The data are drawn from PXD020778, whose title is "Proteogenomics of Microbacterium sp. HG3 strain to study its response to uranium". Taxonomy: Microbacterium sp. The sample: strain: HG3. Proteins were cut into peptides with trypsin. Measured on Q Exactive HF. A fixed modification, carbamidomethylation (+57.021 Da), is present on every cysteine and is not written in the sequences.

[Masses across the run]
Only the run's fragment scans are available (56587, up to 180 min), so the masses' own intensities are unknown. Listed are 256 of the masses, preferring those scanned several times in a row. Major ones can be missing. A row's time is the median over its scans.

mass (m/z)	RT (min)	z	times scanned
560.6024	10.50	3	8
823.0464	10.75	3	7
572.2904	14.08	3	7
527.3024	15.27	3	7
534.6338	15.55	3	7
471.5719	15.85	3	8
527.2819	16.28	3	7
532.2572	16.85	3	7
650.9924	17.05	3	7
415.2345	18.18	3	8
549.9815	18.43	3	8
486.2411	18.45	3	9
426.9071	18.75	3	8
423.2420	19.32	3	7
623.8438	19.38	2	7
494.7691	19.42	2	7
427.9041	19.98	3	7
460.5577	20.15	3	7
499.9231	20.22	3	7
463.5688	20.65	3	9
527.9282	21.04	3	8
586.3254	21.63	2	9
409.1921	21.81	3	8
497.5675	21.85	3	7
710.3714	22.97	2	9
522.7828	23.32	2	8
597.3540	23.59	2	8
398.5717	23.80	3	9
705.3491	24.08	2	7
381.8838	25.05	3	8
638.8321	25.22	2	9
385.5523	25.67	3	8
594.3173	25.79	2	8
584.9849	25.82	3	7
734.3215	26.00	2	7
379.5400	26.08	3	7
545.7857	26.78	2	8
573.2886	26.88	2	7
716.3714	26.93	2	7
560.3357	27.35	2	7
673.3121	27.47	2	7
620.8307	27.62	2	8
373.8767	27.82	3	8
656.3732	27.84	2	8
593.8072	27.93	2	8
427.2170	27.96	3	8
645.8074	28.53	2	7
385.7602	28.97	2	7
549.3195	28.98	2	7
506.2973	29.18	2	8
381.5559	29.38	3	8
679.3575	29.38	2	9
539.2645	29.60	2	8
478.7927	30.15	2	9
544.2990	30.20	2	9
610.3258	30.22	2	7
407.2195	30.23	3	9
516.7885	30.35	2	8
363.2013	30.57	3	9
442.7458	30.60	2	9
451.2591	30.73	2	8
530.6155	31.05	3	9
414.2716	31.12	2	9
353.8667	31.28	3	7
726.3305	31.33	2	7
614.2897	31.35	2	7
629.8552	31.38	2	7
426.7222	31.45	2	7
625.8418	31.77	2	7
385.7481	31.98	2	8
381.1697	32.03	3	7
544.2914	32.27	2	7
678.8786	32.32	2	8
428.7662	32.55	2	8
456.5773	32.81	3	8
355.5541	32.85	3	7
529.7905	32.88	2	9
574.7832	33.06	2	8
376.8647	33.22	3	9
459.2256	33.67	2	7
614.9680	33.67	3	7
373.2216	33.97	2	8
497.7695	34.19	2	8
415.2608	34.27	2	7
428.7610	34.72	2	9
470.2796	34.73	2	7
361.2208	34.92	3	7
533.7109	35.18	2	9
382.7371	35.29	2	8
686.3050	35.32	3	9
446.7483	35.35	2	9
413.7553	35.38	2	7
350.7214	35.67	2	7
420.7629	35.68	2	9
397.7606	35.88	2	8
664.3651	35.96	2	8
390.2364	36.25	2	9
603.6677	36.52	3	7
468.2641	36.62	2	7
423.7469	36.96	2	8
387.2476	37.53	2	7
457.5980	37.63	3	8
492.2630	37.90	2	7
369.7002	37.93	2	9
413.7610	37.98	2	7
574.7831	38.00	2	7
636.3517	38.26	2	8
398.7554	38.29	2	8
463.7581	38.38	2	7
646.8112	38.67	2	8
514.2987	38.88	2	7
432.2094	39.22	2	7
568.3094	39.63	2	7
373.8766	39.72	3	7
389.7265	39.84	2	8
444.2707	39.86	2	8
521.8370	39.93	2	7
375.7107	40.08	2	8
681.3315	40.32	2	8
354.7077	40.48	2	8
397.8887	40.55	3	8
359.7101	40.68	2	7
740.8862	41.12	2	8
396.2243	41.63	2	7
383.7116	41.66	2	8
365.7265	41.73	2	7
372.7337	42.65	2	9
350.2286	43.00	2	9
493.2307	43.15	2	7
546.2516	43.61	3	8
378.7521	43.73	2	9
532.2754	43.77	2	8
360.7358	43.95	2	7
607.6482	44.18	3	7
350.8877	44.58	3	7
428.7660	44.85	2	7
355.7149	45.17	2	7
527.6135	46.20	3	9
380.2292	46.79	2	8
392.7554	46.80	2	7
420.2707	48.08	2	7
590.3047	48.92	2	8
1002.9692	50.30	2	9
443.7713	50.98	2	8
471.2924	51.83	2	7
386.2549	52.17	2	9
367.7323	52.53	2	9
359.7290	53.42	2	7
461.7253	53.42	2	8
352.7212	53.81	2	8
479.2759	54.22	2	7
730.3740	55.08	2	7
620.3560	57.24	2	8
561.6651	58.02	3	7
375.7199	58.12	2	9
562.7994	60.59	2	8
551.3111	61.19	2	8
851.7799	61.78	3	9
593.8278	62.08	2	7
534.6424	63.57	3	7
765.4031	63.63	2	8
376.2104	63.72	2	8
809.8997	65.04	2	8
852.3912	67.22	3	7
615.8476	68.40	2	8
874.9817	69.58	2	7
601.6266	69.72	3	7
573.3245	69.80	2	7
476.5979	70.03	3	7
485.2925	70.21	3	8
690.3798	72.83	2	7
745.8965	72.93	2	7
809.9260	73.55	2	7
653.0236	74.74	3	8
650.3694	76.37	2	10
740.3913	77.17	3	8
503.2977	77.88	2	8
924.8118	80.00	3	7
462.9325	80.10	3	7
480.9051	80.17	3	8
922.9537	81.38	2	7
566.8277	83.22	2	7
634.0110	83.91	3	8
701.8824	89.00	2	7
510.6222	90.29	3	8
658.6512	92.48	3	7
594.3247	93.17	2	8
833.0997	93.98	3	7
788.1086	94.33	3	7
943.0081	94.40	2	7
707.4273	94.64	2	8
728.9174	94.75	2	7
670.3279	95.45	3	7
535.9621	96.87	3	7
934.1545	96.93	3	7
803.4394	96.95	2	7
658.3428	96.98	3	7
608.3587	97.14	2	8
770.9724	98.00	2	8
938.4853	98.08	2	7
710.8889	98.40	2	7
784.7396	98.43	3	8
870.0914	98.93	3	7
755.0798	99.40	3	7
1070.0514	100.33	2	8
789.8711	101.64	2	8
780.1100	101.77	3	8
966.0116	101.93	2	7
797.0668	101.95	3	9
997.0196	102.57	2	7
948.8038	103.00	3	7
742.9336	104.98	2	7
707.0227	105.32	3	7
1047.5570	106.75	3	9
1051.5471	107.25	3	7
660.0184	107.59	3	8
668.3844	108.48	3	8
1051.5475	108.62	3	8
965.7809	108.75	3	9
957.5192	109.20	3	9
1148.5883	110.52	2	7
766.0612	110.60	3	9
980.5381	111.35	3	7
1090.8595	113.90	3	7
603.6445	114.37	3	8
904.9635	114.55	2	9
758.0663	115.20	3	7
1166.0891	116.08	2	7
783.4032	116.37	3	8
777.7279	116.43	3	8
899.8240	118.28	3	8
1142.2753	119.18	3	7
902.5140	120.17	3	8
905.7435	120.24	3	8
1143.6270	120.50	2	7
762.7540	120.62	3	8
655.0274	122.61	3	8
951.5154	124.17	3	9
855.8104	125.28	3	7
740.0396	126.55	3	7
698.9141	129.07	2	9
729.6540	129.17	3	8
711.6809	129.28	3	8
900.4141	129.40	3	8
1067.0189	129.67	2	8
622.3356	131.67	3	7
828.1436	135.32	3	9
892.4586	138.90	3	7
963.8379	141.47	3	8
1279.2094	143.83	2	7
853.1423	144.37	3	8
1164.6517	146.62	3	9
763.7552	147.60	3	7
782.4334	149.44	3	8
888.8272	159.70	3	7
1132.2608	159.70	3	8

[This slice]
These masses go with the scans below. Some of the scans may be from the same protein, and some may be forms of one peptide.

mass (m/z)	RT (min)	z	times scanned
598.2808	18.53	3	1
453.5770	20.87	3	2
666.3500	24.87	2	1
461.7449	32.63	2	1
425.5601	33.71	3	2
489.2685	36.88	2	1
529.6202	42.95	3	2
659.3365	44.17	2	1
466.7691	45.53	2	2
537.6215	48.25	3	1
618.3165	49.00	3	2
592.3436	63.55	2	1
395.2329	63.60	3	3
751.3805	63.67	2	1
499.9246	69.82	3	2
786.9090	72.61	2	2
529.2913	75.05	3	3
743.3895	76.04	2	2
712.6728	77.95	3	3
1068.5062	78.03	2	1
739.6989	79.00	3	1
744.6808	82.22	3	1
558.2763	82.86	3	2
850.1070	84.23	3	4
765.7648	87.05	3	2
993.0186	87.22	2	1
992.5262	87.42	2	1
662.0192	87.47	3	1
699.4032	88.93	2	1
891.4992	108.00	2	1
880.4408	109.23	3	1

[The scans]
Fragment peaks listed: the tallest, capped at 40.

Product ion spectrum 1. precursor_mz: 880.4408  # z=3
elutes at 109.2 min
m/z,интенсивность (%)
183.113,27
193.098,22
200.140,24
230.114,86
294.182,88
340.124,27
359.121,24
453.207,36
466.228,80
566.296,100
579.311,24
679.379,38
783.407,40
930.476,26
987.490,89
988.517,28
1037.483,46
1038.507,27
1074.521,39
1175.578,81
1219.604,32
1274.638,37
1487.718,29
Suggested sequence: SDHLLIGDADVTQVTSGFGFIGDFK 0.99
Peak labels: 230.114: TQ internal, 294.182: y(2), 340.124: b(3), 359.121: GDAD internal, 453.207: b(4), 466.228: y(4), 566.296: b(5), 579.311: y(5), 679.379: b(6), 783.407: y(7), 930.476: y(8), 987.490: y(9), 1037.483: b(10), 1074.521: y(10), 1175.578: y(11), 1219.604: b(12)-H2O, 1274.638: y(12)

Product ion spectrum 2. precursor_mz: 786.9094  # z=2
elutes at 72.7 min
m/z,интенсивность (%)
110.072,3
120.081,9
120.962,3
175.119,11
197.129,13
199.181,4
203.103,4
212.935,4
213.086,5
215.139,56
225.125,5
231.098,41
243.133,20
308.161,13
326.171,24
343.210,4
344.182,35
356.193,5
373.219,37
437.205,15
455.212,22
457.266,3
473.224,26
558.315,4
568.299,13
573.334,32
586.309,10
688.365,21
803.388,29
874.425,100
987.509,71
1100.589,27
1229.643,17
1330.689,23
Suggested sequence: EITELIADDSLPTR 0.99
Peak labels: 175.119: y(1), 203.103: TE-CO internal, 213.086: TE-H2O internal, 215.139: a(2), 225.125: b(2)-H2O, 231.098: TE internal, 243.133: b(2), 326.171: b(3)-H2O, 344.182: b(3), 356.193: y(3)-NH3, 373.219: y(3), 455.212: b(4)-H2O, 457.266: ITEL internal, 473.224: b(4), 558.315: a(5), 568.299: b(5)-H2O, 573.334: y(5), 586.309: b(5), 688.365: y(6), 803.388: y(7), 874.425: y(8), 987.509: y(9), 1100.589: y(10), 1229.643: y(11), 1330.689: y(12)

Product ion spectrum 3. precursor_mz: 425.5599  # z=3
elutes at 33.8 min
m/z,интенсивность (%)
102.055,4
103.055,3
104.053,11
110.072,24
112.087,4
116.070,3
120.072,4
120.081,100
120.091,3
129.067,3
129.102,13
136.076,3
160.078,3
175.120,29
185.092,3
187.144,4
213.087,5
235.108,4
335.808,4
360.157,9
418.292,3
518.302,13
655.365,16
Suggested sequence: FPDFIHSQKR 0.90
Peak labels: 110.072: Imm-H, 112.087: Imm-R-NH3, 120.081: Imm-F, 175.120: y(1), 185.092: PD-CO internal, 213.087: PD internal, 360.157: b(3), 518.302: y(4), 655.365: y(5)

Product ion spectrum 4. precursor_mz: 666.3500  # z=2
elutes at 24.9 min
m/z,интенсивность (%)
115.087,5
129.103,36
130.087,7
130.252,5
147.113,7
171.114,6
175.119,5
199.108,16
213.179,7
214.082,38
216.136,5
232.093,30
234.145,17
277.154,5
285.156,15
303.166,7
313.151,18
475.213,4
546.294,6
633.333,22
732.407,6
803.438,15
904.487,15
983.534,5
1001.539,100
Suggested sequence: SGSVPTAVSANVSR 0.99
Peak labels: 171.114: AV internal, 175.119: y(1), 199.108: PT internal, 214.082: b(3)-H2O, 232.093: b(3), 285.156: ANV internal, 313.151: b(4)-H2O, 633.333: y(6), 732.407: y(7), 803.438: y(8), 904.487: y(9), 983.534: y(10)-H2O, 1001.539: y(10)

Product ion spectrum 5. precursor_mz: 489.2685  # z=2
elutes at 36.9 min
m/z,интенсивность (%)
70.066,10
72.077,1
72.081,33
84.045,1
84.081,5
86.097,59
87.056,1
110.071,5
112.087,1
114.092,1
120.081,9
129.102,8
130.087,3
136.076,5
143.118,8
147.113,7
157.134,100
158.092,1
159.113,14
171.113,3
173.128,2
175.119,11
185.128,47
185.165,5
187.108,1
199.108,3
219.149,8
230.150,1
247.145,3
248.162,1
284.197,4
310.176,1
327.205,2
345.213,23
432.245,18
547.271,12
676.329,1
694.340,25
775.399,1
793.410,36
Suggested sequence: AIVFDSPTK 0.99
Peak labels: 70.066: Imm-P, 72.081: Imm-V, 84.081: Imm-K-NH3, 86.097: Imm-L/I, 120.081: Imm-F, 129.102: y(1)-H2O, 130.087: y(1)-NH3, 147.113: y(1), 157.134: a(2), 171.113: PT-CO internal, 185.128: b(2), 199.108: PT internal, 219.149: VF-CO internal, 230.150: y(2)-H2O, 247.145: VF internal, 248.162: y(2), 284.197: b(3), 327.205: y(3)-H2O, 345.213: y(3), 432.245: y(4), 547.271: y(5), 676.329: y(6)-H2O, 694.340: y(6), 775.399: y(7)-H2O, 793.410: y(7)

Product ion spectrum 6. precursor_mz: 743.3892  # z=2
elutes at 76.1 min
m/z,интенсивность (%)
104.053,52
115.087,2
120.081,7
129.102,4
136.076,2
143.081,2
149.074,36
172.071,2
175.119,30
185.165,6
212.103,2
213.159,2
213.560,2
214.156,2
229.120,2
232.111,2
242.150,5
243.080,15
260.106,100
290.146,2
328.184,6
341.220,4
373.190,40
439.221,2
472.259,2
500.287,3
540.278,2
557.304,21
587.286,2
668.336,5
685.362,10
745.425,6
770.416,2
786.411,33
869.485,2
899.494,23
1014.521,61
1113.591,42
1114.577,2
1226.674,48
Suggested sequence: MQLVDITQGPLDR 0.99
Peak labels: 104.053: Imm-M, 175.119: y(1), 185.165: LV-CO internal, 213.159: LV internal, 214.156: QL-CO internal, 229.120: DI internal, 232.111: a(2), 242.150: QL internal, 243.080: b(2)-NH3, 260.106: b(2), 290.146: y(2), 328.184: LVD internal, 341.220: QLV internal, 373.190: b(3), 472.259: b(4), 500.287: y(4), 540.278: y(5)-NH3, 557.304: y(5), 587.286: b(5), 668.336: y(6)-NH3, 685.362: y(6), 786.411: y(7), 899.494: y(8), 1014.521: y(9), 1113.591: y(10), 1226.674: y(11)

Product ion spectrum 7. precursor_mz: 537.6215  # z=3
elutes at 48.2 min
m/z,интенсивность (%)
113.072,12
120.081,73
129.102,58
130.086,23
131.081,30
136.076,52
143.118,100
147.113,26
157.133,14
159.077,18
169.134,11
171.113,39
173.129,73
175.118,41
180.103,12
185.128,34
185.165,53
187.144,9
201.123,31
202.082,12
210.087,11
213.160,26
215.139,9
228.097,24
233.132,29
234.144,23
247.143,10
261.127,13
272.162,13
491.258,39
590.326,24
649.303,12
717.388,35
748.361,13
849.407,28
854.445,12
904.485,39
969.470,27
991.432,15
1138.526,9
Suggested sequence: GTSLALVDHDTAALAR 0.90
Peak labels: 131.081: a(2), 159.077: b(2), 175.118: y(1), 228.097: b(3)-H2O, 717.388: y(7), 854.445: y(8), 969.470: y(9)

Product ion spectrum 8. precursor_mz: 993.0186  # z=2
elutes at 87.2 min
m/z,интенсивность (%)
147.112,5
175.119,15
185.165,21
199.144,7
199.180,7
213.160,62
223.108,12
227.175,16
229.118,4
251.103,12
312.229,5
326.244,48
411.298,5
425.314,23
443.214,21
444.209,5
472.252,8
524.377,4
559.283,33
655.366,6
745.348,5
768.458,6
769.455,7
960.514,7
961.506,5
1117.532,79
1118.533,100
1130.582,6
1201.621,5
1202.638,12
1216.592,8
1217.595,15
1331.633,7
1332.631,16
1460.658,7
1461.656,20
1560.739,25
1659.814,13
Suggested sequence: VLIVVEDVPQ(+0.98)FADSPAER 0.85
Peak labels: 175.119: y(1), 185.165: a(2), 199.144: VV internal, 199.180: LI-CO internal, 213.160: b(2), 227.175: LI internal, 229.118: VE internal, 312.229: IVV internal, 326.244: b(3), 425.314: b(4), 443.214: VVED internal, 472.252: y(4), 524.377: b(5), 559.283: y(5), 745.348: y(7), 768.458: b(7), 1118.533: y(10), 1217.595: y(11), 1332.631: y(12), 1461.656: y(13), 1560.739: y(14), 1659.814: y(15)

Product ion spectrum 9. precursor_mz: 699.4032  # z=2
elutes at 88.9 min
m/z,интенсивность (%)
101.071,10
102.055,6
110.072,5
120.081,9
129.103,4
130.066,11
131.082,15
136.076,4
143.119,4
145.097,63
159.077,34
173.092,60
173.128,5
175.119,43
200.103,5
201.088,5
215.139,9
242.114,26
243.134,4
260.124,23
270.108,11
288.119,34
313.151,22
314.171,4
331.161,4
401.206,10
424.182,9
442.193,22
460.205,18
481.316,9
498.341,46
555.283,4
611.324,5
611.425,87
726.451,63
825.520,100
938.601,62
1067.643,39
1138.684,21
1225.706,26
Suggested sequence: TASAEIVDLPLLR 0.99
Peak labels: 102.055: Imm-E, 131.082: AS-CO internal, 145.097: a(2), 159.077: AS internal, 173.092: b(2), 175.119: y(1), 201.088: AE internal, 215.139: EI-CO internal, 242.114: b(3)-H2O, 243.134: EI internal, 260.124: b(3), 270.108: SAE-H2O internal, 288.119: SAE internal, 313.151: b(4)-H2O, 314.171: AEI internal, 331.161: b(4), 401.206: SAEI internal, 442.193: b(5)-H2O, 460.205: b(5), 481.316: y(4)-NH3, 498.341: y(4), 555.283: b(6)-H2O, 611.425: y(5), 726.451: y(6), 825.520: y(7), 938.601: y(8), 1067.643: y(9), 1138.684: y(10), 1225.706: y(11)

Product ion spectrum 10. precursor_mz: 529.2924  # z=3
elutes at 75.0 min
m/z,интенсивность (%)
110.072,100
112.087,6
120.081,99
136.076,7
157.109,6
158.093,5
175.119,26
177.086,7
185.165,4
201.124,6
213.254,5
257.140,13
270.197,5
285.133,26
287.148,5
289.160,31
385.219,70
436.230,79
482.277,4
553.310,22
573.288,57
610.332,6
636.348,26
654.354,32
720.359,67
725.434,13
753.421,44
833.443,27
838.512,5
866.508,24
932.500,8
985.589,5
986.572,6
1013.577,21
Suggested sequence: RLDPATVLFHFGGR 0.99
Peak labels: 110.072: Imm-H, 112.087: Imm-R-NH3, 120.081: Imm-F, 157.109: y(1)-H2O, 158.093: y(1)-NH3, 175.119: y(1), 201.124: TV internal, 257.140: FH-CO internal, 270.197: b(2), 285.133: FH internal, 287.148: y(5)^2, 289.160: y(3), 385.219: b(3), 436.230: y(4), 482.277: b(4), 553.310: b(5), 573.288: y(5), 636.348: b(6)-H2O, 654.354: b(6), 720.359: y(6), 725.434: a(7), 753.421: b(7), 833.443: y(7), 838.512: a(8), 866.508: b(8), 932.500: y(8), 1013.577: b(9)

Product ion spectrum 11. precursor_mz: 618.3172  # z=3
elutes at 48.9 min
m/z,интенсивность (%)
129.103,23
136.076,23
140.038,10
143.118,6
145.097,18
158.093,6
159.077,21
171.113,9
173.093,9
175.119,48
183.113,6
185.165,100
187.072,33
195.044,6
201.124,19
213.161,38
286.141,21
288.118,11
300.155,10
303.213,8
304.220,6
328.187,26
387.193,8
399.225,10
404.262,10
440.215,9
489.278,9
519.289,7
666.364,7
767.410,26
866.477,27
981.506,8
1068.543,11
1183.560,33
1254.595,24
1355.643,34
Suggested sequence: VLDAVTADSDVTFDKTR 0.99
Peak labels: 143.118: AV-CO internal, 145.097: TA-CO internal, 158.093: y(1)-NH3, 159.077: DA-CO internal, 171.113: AV internal, 173.093: TA internal, 175.119: y(1), 183.113: VT-H2O internal, 185.165: a(2), 187.072: DA internal, 201.124: VT internal, 213.161: b(2), 286.141: DAV internal, 288.118: TAD internal, 300.155: LDA internal, 328.187: b(3), 399.225: b(4), 404.262: y(3), 519.289: y(4), 666.364: y(5), 767.410: y(6), 866.477: y(7), 981.506: y(8), 1068.543: y(9), 1183.560: y(10), 1254.595: y(11), 1355.643: y(12)

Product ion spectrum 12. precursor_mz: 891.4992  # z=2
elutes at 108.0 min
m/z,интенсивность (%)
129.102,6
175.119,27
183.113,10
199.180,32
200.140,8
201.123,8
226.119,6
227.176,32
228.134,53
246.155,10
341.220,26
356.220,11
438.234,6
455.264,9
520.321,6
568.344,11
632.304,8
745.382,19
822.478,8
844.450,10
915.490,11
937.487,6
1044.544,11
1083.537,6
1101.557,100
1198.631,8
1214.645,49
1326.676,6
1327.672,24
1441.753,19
Suggested sequence: LNLNLLGEAVLGEAEAR 0.90
Peak labels: 175.119: y(1), 199.180: LL-CO internal, 200.140: a(2), 227.176: LL internal, 228.134: b(2), 246.155: y(2), 341.220: b(3), 438.234: b(4)-NH3, 455.264: b(4), 568.344: b(5), 632.304: y(6), 745.382: y(7), 844.450: y(8), 915.490: y(9), 1044.544: y(10), 1083.537: y(11)-H2O, 1101.557: y(11), 1214.645: y(12), 1441.753: y(14)

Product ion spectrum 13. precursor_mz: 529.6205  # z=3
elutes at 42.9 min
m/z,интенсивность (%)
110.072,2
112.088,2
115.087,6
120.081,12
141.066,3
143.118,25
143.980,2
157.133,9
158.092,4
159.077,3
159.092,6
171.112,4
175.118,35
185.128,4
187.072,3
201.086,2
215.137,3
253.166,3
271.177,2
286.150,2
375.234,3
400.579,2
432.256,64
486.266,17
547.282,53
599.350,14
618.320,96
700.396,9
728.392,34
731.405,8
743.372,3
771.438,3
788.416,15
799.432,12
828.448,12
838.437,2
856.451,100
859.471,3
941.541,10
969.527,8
Suggested sequence: LRSEIEAGIADGSIR 0.99
Peak labels: 112.088: Imm-R-NH3, 143.118: GI-CO internal, 157.133: IA-CO internal, 158.092: y(1)-NH3, 159.077: AD-CO internal, 171.112: GI internal, 175.118: y(1), 185.128: IA internal, 187.072: AD internal, 201.086: EA internal, 253.166: b(2)-NH3, 271.177: y(2)-NH3, 375.234: y(3), 432.256: y(4), 486.266: b(4), 547.282: y(5), 599.350: b(5), 618.320: y(6), 700.396: a(6), 728.392: b(6), 731.405: y(7), 771.438: a(7), 799.432: b(7), 838.437: b(8)-H2O, 856.451: b(8), 941.541: a(9), 969.527: b(9)

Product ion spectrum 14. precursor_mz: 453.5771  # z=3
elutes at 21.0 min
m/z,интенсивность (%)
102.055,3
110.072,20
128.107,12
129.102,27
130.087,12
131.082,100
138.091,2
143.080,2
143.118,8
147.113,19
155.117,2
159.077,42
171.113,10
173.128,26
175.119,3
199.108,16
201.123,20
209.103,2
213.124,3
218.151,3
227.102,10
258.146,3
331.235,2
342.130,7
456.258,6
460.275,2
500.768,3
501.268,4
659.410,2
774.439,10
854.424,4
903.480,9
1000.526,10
Suggested sequence: SAVTPEDAKELAK 0.99
Peak labels: 102.055: Imm-E, 129.102: y(1)-H2O, 130.087: y(1)-NH3, 131.082: a(2), 143.118: AV-CO internal, 147.113: y(1), 159.077: b(2), 171.113: AV internal, 199.108: TP internal, 201.123: y(2)-NH3, 218.151: y(2), 227.102: PE internal, 258.146: b(3), 331.235: y(3), 342.130: PED internal, 460.275: y(4), 500.768: y(9)^2, 501.268: y(9)^2+i, 659.410: y(6), 774.439: y(7), 903.480: y(8), 1000.526: y(9)

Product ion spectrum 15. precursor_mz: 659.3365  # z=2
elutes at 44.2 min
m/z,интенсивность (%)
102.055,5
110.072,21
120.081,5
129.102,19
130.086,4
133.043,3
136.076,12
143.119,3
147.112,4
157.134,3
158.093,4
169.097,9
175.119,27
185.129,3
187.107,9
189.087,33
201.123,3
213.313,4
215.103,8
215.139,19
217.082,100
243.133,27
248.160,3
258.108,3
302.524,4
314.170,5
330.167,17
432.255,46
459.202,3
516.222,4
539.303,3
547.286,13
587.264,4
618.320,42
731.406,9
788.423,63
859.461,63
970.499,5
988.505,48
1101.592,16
Relative to scan 13, this peptide measures about 269.18 Da lighter. Recurring here: that scan's y(1), y(4), y(5), y(6) and y(7). Moved by the same mass: scan 13's b(4) to 217.082 (b(2) here), b(5) to 330.167 (b(3) here), b(6) to 459.202 (b(4) here), b(8) to 587.264 (b(6) here).
Suggested sequence: SEIEAGIADGSIR 0.99
Peak labels: 102.055: Imm-E, 157.134: IA-CO internal, 158.093: y(1)-NH3, 175.119: y(1), 185.129: IA internal, 189.087: a(2), 201.123: SI internal, 215.139: EI-CO internal, 217.082: b(2), 243.133: EI internal, 258.108: EAG internal, 314.170: IEA internal, 330.167: b(3), 432.255: y(4), 459.202: b(4), 547.286: y(5), 587.264: b(6), 618.320: y(6), 731.406: y(7), 788.423: y(8), 859.461: y(9), 970.499: y(10)-H2O, 988.505: y(10), 1101.592: y(11)

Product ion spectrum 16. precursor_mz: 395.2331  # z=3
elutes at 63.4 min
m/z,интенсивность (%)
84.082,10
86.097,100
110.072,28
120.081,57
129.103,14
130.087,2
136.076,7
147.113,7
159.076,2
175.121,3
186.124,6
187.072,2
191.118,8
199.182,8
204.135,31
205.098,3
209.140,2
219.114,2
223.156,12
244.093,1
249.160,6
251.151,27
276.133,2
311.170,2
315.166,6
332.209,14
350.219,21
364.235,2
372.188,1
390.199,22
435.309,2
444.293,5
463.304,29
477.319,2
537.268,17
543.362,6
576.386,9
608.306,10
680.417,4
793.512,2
Suggested sequence: HLVLLAFGEGK 0.99
Peak labels: 84.082: Imm-K-NH3, 86.097: Imm-L/I, 110.072: Imm-H, 120.081: Imm-F, 129.103: y(1)-H2O, 130.087: y(1)-NH3, 147.113: y(1), 159.076: GE-CO internal, 186.124: y(2)-H2O, 187.072: GE internal, 191.118: AF-CO internal, 204.135: y(2), 205.098: FG internal, 219.114: AF internal, 223.156: a(2), 244.093: GEG internal, 251.151: b(2), 276.133: AFG internal, 315.166: y(3)-H2O, 332.209: b(3)-H2O, 350.219: b(3), 372.188: y(4)-H2O, 390.199: y(4), 435.309: a(4), 463.304: b(4), 537.268: y(5), 576.386: b(5), 608.306: y(6)

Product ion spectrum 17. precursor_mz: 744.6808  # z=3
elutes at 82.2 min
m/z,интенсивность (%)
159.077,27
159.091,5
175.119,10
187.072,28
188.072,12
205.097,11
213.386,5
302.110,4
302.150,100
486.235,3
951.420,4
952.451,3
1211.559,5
Suggested sequence: GEAGDDIHGVFLKDYEPSPW 0.90
Peak labels: 159.077: a(2), 159.091: Imm-W, 187.072: b(2), 205.097: y(1), 302.150: y(2), 486.235: y(4), 951.420: b(10), 1211.559: b(12)

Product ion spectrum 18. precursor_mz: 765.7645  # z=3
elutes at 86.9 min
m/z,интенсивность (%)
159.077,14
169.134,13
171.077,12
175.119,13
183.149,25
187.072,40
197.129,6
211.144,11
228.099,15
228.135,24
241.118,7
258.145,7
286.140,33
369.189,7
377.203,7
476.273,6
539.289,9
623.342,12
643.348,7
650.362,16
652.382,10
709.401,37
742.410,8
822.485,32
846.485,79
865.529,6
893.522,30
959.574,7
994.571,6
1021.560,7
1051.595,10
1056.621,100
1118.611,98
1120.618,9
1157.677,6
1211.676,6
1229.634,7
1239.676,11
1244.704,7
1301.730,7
Suggested sequence: RPDAVLGLATGSTPLPVYQALR 0.99
Peak labels: 159.077: TG internal, 169.134: PV-CO internal, 175.119: y(1), 183.149: PL-CO internal, 187.072: DA internal, 197.129: PV internal, 211.144: PL internal, 286.140: DAV internal, 369.189: b(3), 539.289: b(5), 650.362: y(5), 652.382: b(6), 709.401: b(7), 822.485: b(8), 846.485: y(7), 865.529: a(9), 893.522: b(9), 959.574: y(8), 994.571: b(10), 1021.560: y(20)^2, 1051.595: b(11), 1056.621: y(9), 1120.618: b(12)-H2O, 1157.677: y(10), 1211.676: a(13), 1239.676: b(13), 1244.704: y(11), 1301.730: y(12)

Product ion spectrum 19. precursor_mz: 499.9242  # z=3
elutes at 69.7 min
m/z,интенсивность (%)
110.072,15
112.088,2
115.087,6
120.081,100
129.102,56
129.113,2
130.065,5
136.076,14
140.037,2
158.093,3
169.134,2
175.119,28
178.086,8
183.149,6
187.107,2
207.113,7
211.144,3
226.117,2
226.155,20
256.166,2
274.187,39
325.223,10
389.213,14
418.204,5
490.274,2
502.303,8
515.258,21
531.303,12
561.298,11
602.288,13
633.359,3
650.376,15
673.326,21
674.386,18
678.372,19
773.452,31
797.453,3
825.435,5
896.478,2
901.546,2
Suggested sequence: FRLNFFASPQDR 0.99
Peak labels: 112.088: Imm-R-NH3, 120.081: Imm-F, 129.113: Imm-R, 158.093: y(1)-NH3, 175.119: y(1), 226.117: PQ internal, 418.204: y(3), 515.258: y(4), 531.303: b(4), 602.288: y(5), 650.376: a(5), 673.326: y(6), 678.372: b(5), 825.435: b(6), 896.478: b(7)

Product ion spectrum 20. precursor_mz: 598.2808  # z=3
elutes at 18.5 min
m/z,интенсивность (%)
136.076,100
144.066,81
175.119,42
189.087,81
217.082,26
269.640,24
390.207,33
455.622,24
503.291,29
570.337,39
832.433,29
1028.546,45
Suggested sequence: DTYM(+15.99)THPVSNQLSQR 0.90
Peak labels: 136.076: Imm-Y, 175.119: y(1), 189.087: a(2), 217.082: b(2), 390.207: y(3), 503.291: y(4), 832.433: y(7), 1028.546: y(9)

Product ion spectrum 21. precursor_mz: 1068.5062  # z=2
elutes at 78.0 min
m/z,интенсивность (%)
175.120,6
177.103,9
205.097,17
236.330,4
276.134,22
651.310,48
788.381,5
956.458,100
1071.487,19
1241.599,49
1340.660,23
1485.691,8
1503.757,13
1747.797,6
Suggested sequence: GFALDEYVGIDPAHPESYR 0.99
Peak labels: 175.120: y(1), 177.103: a(2), 205.097: b(2), 276.134: b(3), 651.310: y(5), 956.458: y(8), 1071.487: y(9), 1241.599: y(11), 1340.660: y(12), 1485.691: b(14), 1747.797: y(15)

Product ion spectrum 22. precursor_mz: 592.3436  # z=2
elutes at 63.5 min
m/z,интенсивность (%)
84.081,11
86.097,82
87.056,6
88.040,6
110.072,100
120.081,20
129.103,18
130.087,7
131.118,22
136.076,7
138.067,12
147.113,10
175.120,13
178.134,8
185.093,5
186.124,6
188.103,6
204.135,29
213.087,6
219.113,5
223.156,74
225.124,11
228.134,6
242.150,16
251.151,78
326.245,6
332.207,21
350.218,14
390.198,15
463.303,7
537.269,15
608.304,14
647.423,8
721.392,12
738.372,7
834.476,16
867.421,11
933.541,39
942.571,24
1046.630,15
Same neutral mass as scan 16, at another charge and at about the same time. Recurring here: scan 16's b(2), b(3), b(4), y(1), y(2), y(4), y(5) and y(6).
Suggested sequence: HLVLLAFGEGK 0.99
Peak labels: 84.081: Imm-K-NH3, 86.097: Imm-L/I, 110.072: Imm-H, 120.081: Imm-F, 129.103: y(1)-H2O, 130.087: y(1)-NH3, 147.113: y(1), 186.124: y(2)-H2O, 204.135: y(2), 219.113: AF internal, 223.156: a(2), 251.151: b(2), 326.245: LVL internal, 332.207: b(3)-H2O, 350.218: b(3), 390.198: y(4), 463.303: b(4), 537.269: y(5), 608.304: y(6), 647.423: b(6), 721.392: y(7), 834.476: y(8), 933.541: y(9), 1046.630: y(10)

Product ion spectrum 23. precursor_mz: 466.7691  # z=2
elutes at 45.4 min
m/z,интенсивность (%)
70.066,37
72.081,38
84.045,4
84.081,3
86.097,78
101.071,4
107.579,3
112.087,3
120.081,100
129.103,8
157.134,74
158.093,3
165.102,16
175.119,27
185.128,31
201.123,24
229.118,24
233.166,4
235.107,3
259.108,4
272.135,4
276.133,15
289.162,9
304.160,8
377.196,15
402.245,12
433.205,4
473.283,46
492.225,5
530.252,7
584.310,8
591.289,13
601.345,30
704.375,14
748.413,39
Suggested sequence: ALFQAINR 0.99
Peak labels: 84.045: Imm-Q-NH3, 86.097: Imm-L/I, 101.071: Imm-Q, 112.087: Imm-R-NH3, 120.081: Imm-F, 157.134: a(2), 158.093: y(1)-NH3, 175.119: y(1), 185.128: b(2), 272.135: y(2)-NH3, 276.133: FQ internal, 289.162: y(2), 402.245: y(3), 473.283: y(4), 584.310: y(5)-NH3, 601.345: y(5), 748.413: y(6)

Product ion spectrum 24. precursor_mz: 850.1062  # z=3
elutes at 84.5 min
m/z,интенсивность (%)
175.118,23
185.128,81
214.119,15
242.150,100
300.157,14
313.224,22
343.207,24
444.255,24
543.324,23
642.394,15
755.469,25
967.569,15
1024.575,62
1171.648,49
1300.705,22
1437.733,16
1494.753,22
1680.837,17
Suggested sequence: ALGVGIEEVDAGHEFGPDLVVTPAR 0.99
Peak labels: 175.118: y(1), 185.128: b(2), 214.119: y(4)-NH3^2, 242.150: b(3), 300.157: GIE internal, 343.207: y(3), 444.255: y(4), 543.324: y(5), 642.394: y(6), 755.469: y(7), 967.569: y(9), 1024.575: y(10), 1171.648: y(11), 1300.705: y(12), 1437.733: y(13), 1494.753: y(14), 1680.837: y(16)

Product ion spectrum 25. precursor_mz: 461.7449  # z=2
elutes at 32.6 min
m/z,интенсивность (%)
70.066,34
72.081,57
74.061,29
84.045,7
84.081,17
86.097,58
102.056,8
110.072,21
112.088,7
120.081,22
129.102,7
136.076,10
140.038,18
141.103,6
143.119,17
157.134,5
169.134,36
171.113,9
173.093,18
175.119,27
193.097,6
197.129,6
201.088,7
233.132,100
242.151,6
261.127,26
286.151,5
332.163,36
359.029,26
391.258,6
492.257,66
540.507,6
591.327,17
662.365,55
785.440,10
Suggested sequence: M(+15.99)IAVPYGR 0.99
Peak labels: 70.066: Imm-P, 72.081: Imm-V, 86.097: Imm-L/I, 112.088: Imm-R-NH3, 136.076: Imm-Y, 143.119: AV-CO internal, 171.113: AV internal, 175.119: y(1), 197.129: b(2)-CH4SO, 233.132: a(2), 261.127: b(2), 332.163: b(3), 492.257: y(4), 591.327: y(5), 662.365: y(6)

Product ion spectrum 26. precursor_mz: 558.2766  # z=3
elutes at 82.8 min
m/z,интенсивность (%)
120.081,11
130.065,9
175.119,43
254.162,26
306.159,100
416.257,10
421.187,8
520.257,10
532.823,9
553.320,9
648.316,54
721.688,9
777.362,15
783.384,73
Suggested sequence: RPWLDDLEGAVDMR 0.99
Peak labels: 175.119: y(1), 254.162: b(2), 306.159: y(2), 421.187: y(3), 520.257: y(4), 553.320: b(4), 648.316: y(6), 777.362: y(7), 783.384: b(6)

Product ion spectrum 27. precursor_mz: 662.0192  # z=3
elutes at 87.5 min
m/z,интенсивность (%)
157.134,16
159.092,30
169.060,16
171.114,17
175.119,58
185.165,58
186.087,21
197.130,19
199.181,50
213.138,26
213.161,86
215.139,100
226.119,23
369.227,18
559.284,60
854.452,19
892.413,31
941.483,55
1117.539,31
Relative to scan 8, the neutral mass is about 0.99 Da lighter. The peaks in common include scan 8's b(2), y(1) and y(5). Shifted by that mass: that scan's y(10) to 1117.539.
Suggested sequence: VLIVVEDVPQFADSPAER 0.90
Peak labels: 175.119: y(1), 185.165: a(2), 197.130: VP internal, 213.161: b(2), 226.119: PQ internal, 559.284: y(5), 892.413: y(8), 1117.539: y(10)

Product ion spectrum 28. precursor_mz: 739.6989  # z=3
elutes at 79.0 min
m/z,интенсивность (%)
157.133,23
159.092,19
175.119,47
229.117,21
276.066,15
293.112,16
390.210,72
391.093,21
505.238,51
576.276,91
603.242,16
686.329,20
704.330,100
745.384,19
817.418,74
Suggested sequence: ALGENTIVIDCDVLQADGGTR 0.90
Peak labels: 157.133: a(2), 175.119: y(1), 229.117: ID internal, 276.066: DC internal, 390.210: y(4), 391.093: DCD internal, 505.238: y(5), 576.276: y(6), 686.329: y(7)-H2O, 704.330: y(7), 817.418: y(8)

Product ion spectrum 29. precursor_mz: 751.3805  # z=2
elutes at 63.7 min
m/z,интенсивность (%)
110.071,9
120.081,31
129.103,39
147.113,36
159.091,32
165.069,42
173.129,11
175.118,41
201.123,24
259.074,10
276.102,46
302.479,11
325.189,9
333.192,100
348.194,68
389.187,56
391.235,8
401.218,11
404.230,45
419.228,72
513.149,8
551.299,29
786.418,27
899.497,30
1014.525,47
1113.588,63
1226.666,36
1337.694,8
Compared with scan 6, this peptide measures about 15.98 Da heavier. Recurring here: that scan's y(1), y(7), y(8), y(9), y(10) and y(11).
Suggested sequence: M(+15.99)QLVDITQGPLDR 0.90
Peak labels: 175.118: y(1), 259.074: b(2)-NH3, 276.102: b(2), 325.189: b(3)-CH4SO, 389.187: b(3), 786.418: y(7), 899.497: y(8), 1014.525: y(9), 1113.588: y(10), 1226.666: y(11), 1337.694: y(12)-NH3

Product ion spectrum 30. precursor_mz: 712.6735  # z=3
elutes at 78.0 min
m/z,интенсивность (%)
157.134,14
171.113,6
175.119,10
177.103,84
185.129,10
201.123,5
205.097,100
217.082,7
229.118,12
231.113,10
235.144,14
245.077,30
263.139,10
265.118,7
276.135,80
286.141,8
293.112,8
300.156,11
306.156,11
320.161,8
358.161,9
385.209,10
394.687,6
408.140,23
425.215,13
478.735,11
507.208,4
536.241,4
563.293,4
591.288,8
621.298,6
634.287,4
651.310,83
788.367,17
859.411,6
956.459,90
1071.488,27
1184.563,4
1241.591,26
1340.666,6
Same neutral mass as scan 21, in a different charge state and at about the same time. The peaks in common include that scan's b(2), b(3), y(1), y(5), y(8), y(9), y(11) and y(12).
Suggested sequence: GFALDEYVGIDPAHPESYR 0.99
Peak labels: 157.134: AL-CO internal, 171.113: GI internal, 175.119: y(1), 177.103: a(2), 185.129: AL internal, 201.123: LD-CO internal, 205.097: b(2), 217.082: ES internal, 229.118: LD internal, 235.144: YV-CO internal, 245.077: DE internal, 263.139: YV internal, 265.118: EY-CO internal, 276.135: b(3), 286.141: GID internal, 293.112: EY internal, 300.156: ALD internal, 306.156: PAH internal, 320.161: YVG internal, 358.161: LDE internal, 385.209: VGID internal, 394.687: y(6)^2, 408.140: DEY internal, 425.215: y(3), 478.735: y(8)^2, 507.208: DEYV internal, 536.241: y(9)^2, 621.298: y(11)^2, 634.287: y(5)-NH3, 651.310: y(5), 788.367: y(6), 859.411: y(7), 956.459: y(8), 1071.488: y(9), 1184.563: y(10), 1241.591: y(11), 1340.666: y(12)

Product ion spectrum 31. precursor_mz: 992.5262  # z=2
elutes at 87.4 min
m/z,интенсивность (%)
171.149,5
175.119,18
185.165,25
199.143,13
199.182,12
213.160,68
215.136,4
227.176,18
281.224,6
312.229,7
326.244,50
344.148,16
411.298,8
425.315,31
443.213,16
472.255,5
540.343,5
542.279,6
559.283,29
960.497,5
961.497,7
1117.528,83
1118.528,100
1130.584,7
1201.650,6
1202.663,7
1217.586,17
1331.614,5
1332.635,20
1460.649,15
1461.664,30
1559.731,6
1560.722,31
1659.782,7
The same neutral mass as scan 27, in a different charge state and at about the same time. Shared peaks include that scan's b(2), y(1), y(5) and y(10).
Suggested sequence: VLIVVEDVPQFADSPAER 0.99
Peak labels: 171.149: VV-CO internal, 175.119: y(1), 185.165: a(2), 199.143: VV internal, 199.182: LI-CO internal, 213.160: b(2), 227.176: LI internal, 312.229: IVV internal, 326.244: b(3), 344.148: VED internal, 425.315: b(4), 443.213: VVED internal, 472.255: y(4), 559.283: y(5), 1117.528: y(10), 1118.528: y(10)+i, 1331.614: y(12), 1559.731: y(14)

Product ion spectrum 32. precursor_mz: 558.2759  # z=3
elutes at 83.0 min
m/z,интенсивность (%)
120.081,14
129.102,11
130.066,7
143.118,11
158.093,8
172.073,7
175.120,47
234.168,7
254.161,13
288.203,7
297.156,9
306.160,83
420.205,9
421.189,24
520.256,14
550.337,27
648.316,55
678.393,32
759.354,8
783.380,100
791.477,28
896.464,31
The same precursor as scan 26 and at about the same time. The peaks in common include scan 26's b(2), b(6), y(1), y(2), y(3), y(4) and y(6).
Suggested sequence: RPWLDDLEGAVDMR 0.99
Peak labels: 158.093: y(1)-NH3, 175.120: y(1), 254.161: b(2), 306.160: y(2), 421.189: y(3), 520.256: y(4), 648.316: y(6), 759.354: y(7)-H2O, 783.380: b(6), 896.464: b(7)

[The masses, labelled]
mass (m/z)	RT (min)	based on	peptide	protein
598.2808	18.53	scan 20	DTYM(+15.99)THPVSNQLSQR	-
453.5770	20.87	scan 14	SAVTPEDAKELAK	Cell division protein FtsK (A0A4Y4B7H6)
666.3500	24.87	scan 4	SGSVPTAVSANVSR	Cell division protein FtsK (A0A4Y4B7H6)
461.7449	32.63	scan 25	M(+15.99)IAVPYGR	PH domain-containing protein (A0AAJ5VCF8)
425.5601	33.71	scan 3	FPDFIHSQKR	Catalase (A0ACD4B5A3)
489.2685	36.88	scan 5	AIVFDSPTK	-
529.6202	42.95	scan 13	LRSEIEAGIADGSIR	Low specificity L-threonine aldolase (A0AAD3ZZA6)
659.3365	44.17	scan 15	SEIEAGIADGSIR	Low specificity L-threonine aldolase (A0AAD3ZZA6)
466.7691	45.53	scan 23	ALFQAINR	Cell division protein FtsK (A0A4Y4B7H6)
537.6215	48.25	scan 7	GTSLALVDHDTAALAR	-
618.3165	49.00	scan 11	VLDAVTADSDVTFDKTR	-
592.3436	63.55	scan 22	HLVLLAFGEGK	nagB
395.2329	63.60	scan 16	HLVLLAFGEGK	nagB
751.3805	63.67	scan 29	M(+15.99)QLVDITQGPLDR	PH domain-containing protein (A0AAJ5VCF8)
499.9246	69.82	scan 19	FRLNFFASPQDR	-
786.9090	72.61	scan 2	EITELIADDSLPTR	Cell division protein FtsK (A0A4Y4B7H6)
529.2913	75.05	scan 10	RLDPATVLFHFGGR	Cell division protein FtsK (A0A4Y4B7H6)
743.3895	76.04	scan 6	MQLVDITQGPLDR	PH domain-containing protein (A0AAJ5VCF8)
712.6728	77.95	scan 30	GFALDEYVGIDPAHPESYR	nagB
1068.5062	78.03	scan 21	GFALDEYVGIDPAHPESYR	nagB
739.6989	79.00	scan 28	ALGENTIVIDCDVLQADGGTR	rph
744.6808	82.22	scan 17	GEAGDDIHGVFLKDYEPSPW	-
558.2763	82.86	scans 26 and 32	RPWLDDLEGAVDMR	Cell division protein FtsK (A0A4Y4B7H6)
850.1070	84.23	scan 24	ALGVGIEEVDAGHEFGPDLVVTPAR	-
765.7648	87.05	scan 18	RPDAVLGLATGSTPLPVYQALR	nagB
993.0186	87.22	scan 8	VLIVVEDVPQ(+0.98)FADSPAER	Cell division protein FtsK (A0A4Y4B7H6)
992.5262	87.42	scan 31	VLIVVEDVPQFADSPAER	Cell division protein FtsK (A0A4Y4B7H6)
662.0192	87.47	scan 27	VLIVVEDVPQFADSPAER	Cell division protein FtsK (A0A4Y4B7H6)
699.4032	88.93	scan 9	TASAEIVDLPLLR	-
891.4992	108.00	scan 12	LNLNLLGEAVLGEAEAR	-
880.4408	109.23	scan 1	SDHLLIGDADVTQVTSGFGFIGDFK	Cell division protein FtsK (A0A4Y4B7H6)

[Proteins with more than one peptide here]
- Scans 1, 2, 4, 8, 10, 14, 23, 26, 27, 31 and 32: 8 peptides of Cell division protein FtsK (MLI01_16240, A0A4Y4B7H6, Microbacterium maritypicum). These scans cover residues 989-1002, 1189-1202, 1339-1352, 1365-1409 and 1413-1445 of its 1499 residues.
- Scans 6, 25 and 29: 2 peptides of PH domain-containing protein (PWF71_03185, A0AAJ5VCF8, Microbacterium maritypicum). These scans cover residues 127-147 of its 193 residues.
- Scans 13 and 15: 2 peptides of Low specificity L-threonine aldolase (F6W70_02630, A0AAD3ZZA6, Microbacterium maritypicum). These scans cover residues 274-288 of its 355 residues.
- Scans 16, 18, 21, 22 and 30: 3 peptides of Glucosamine-6-phosphate deaminase (nagB, A0ACD4B915, Microbacterium maritypicum). These scans cover residues 28-49, 62-80 and 191-201 of its 259 residues.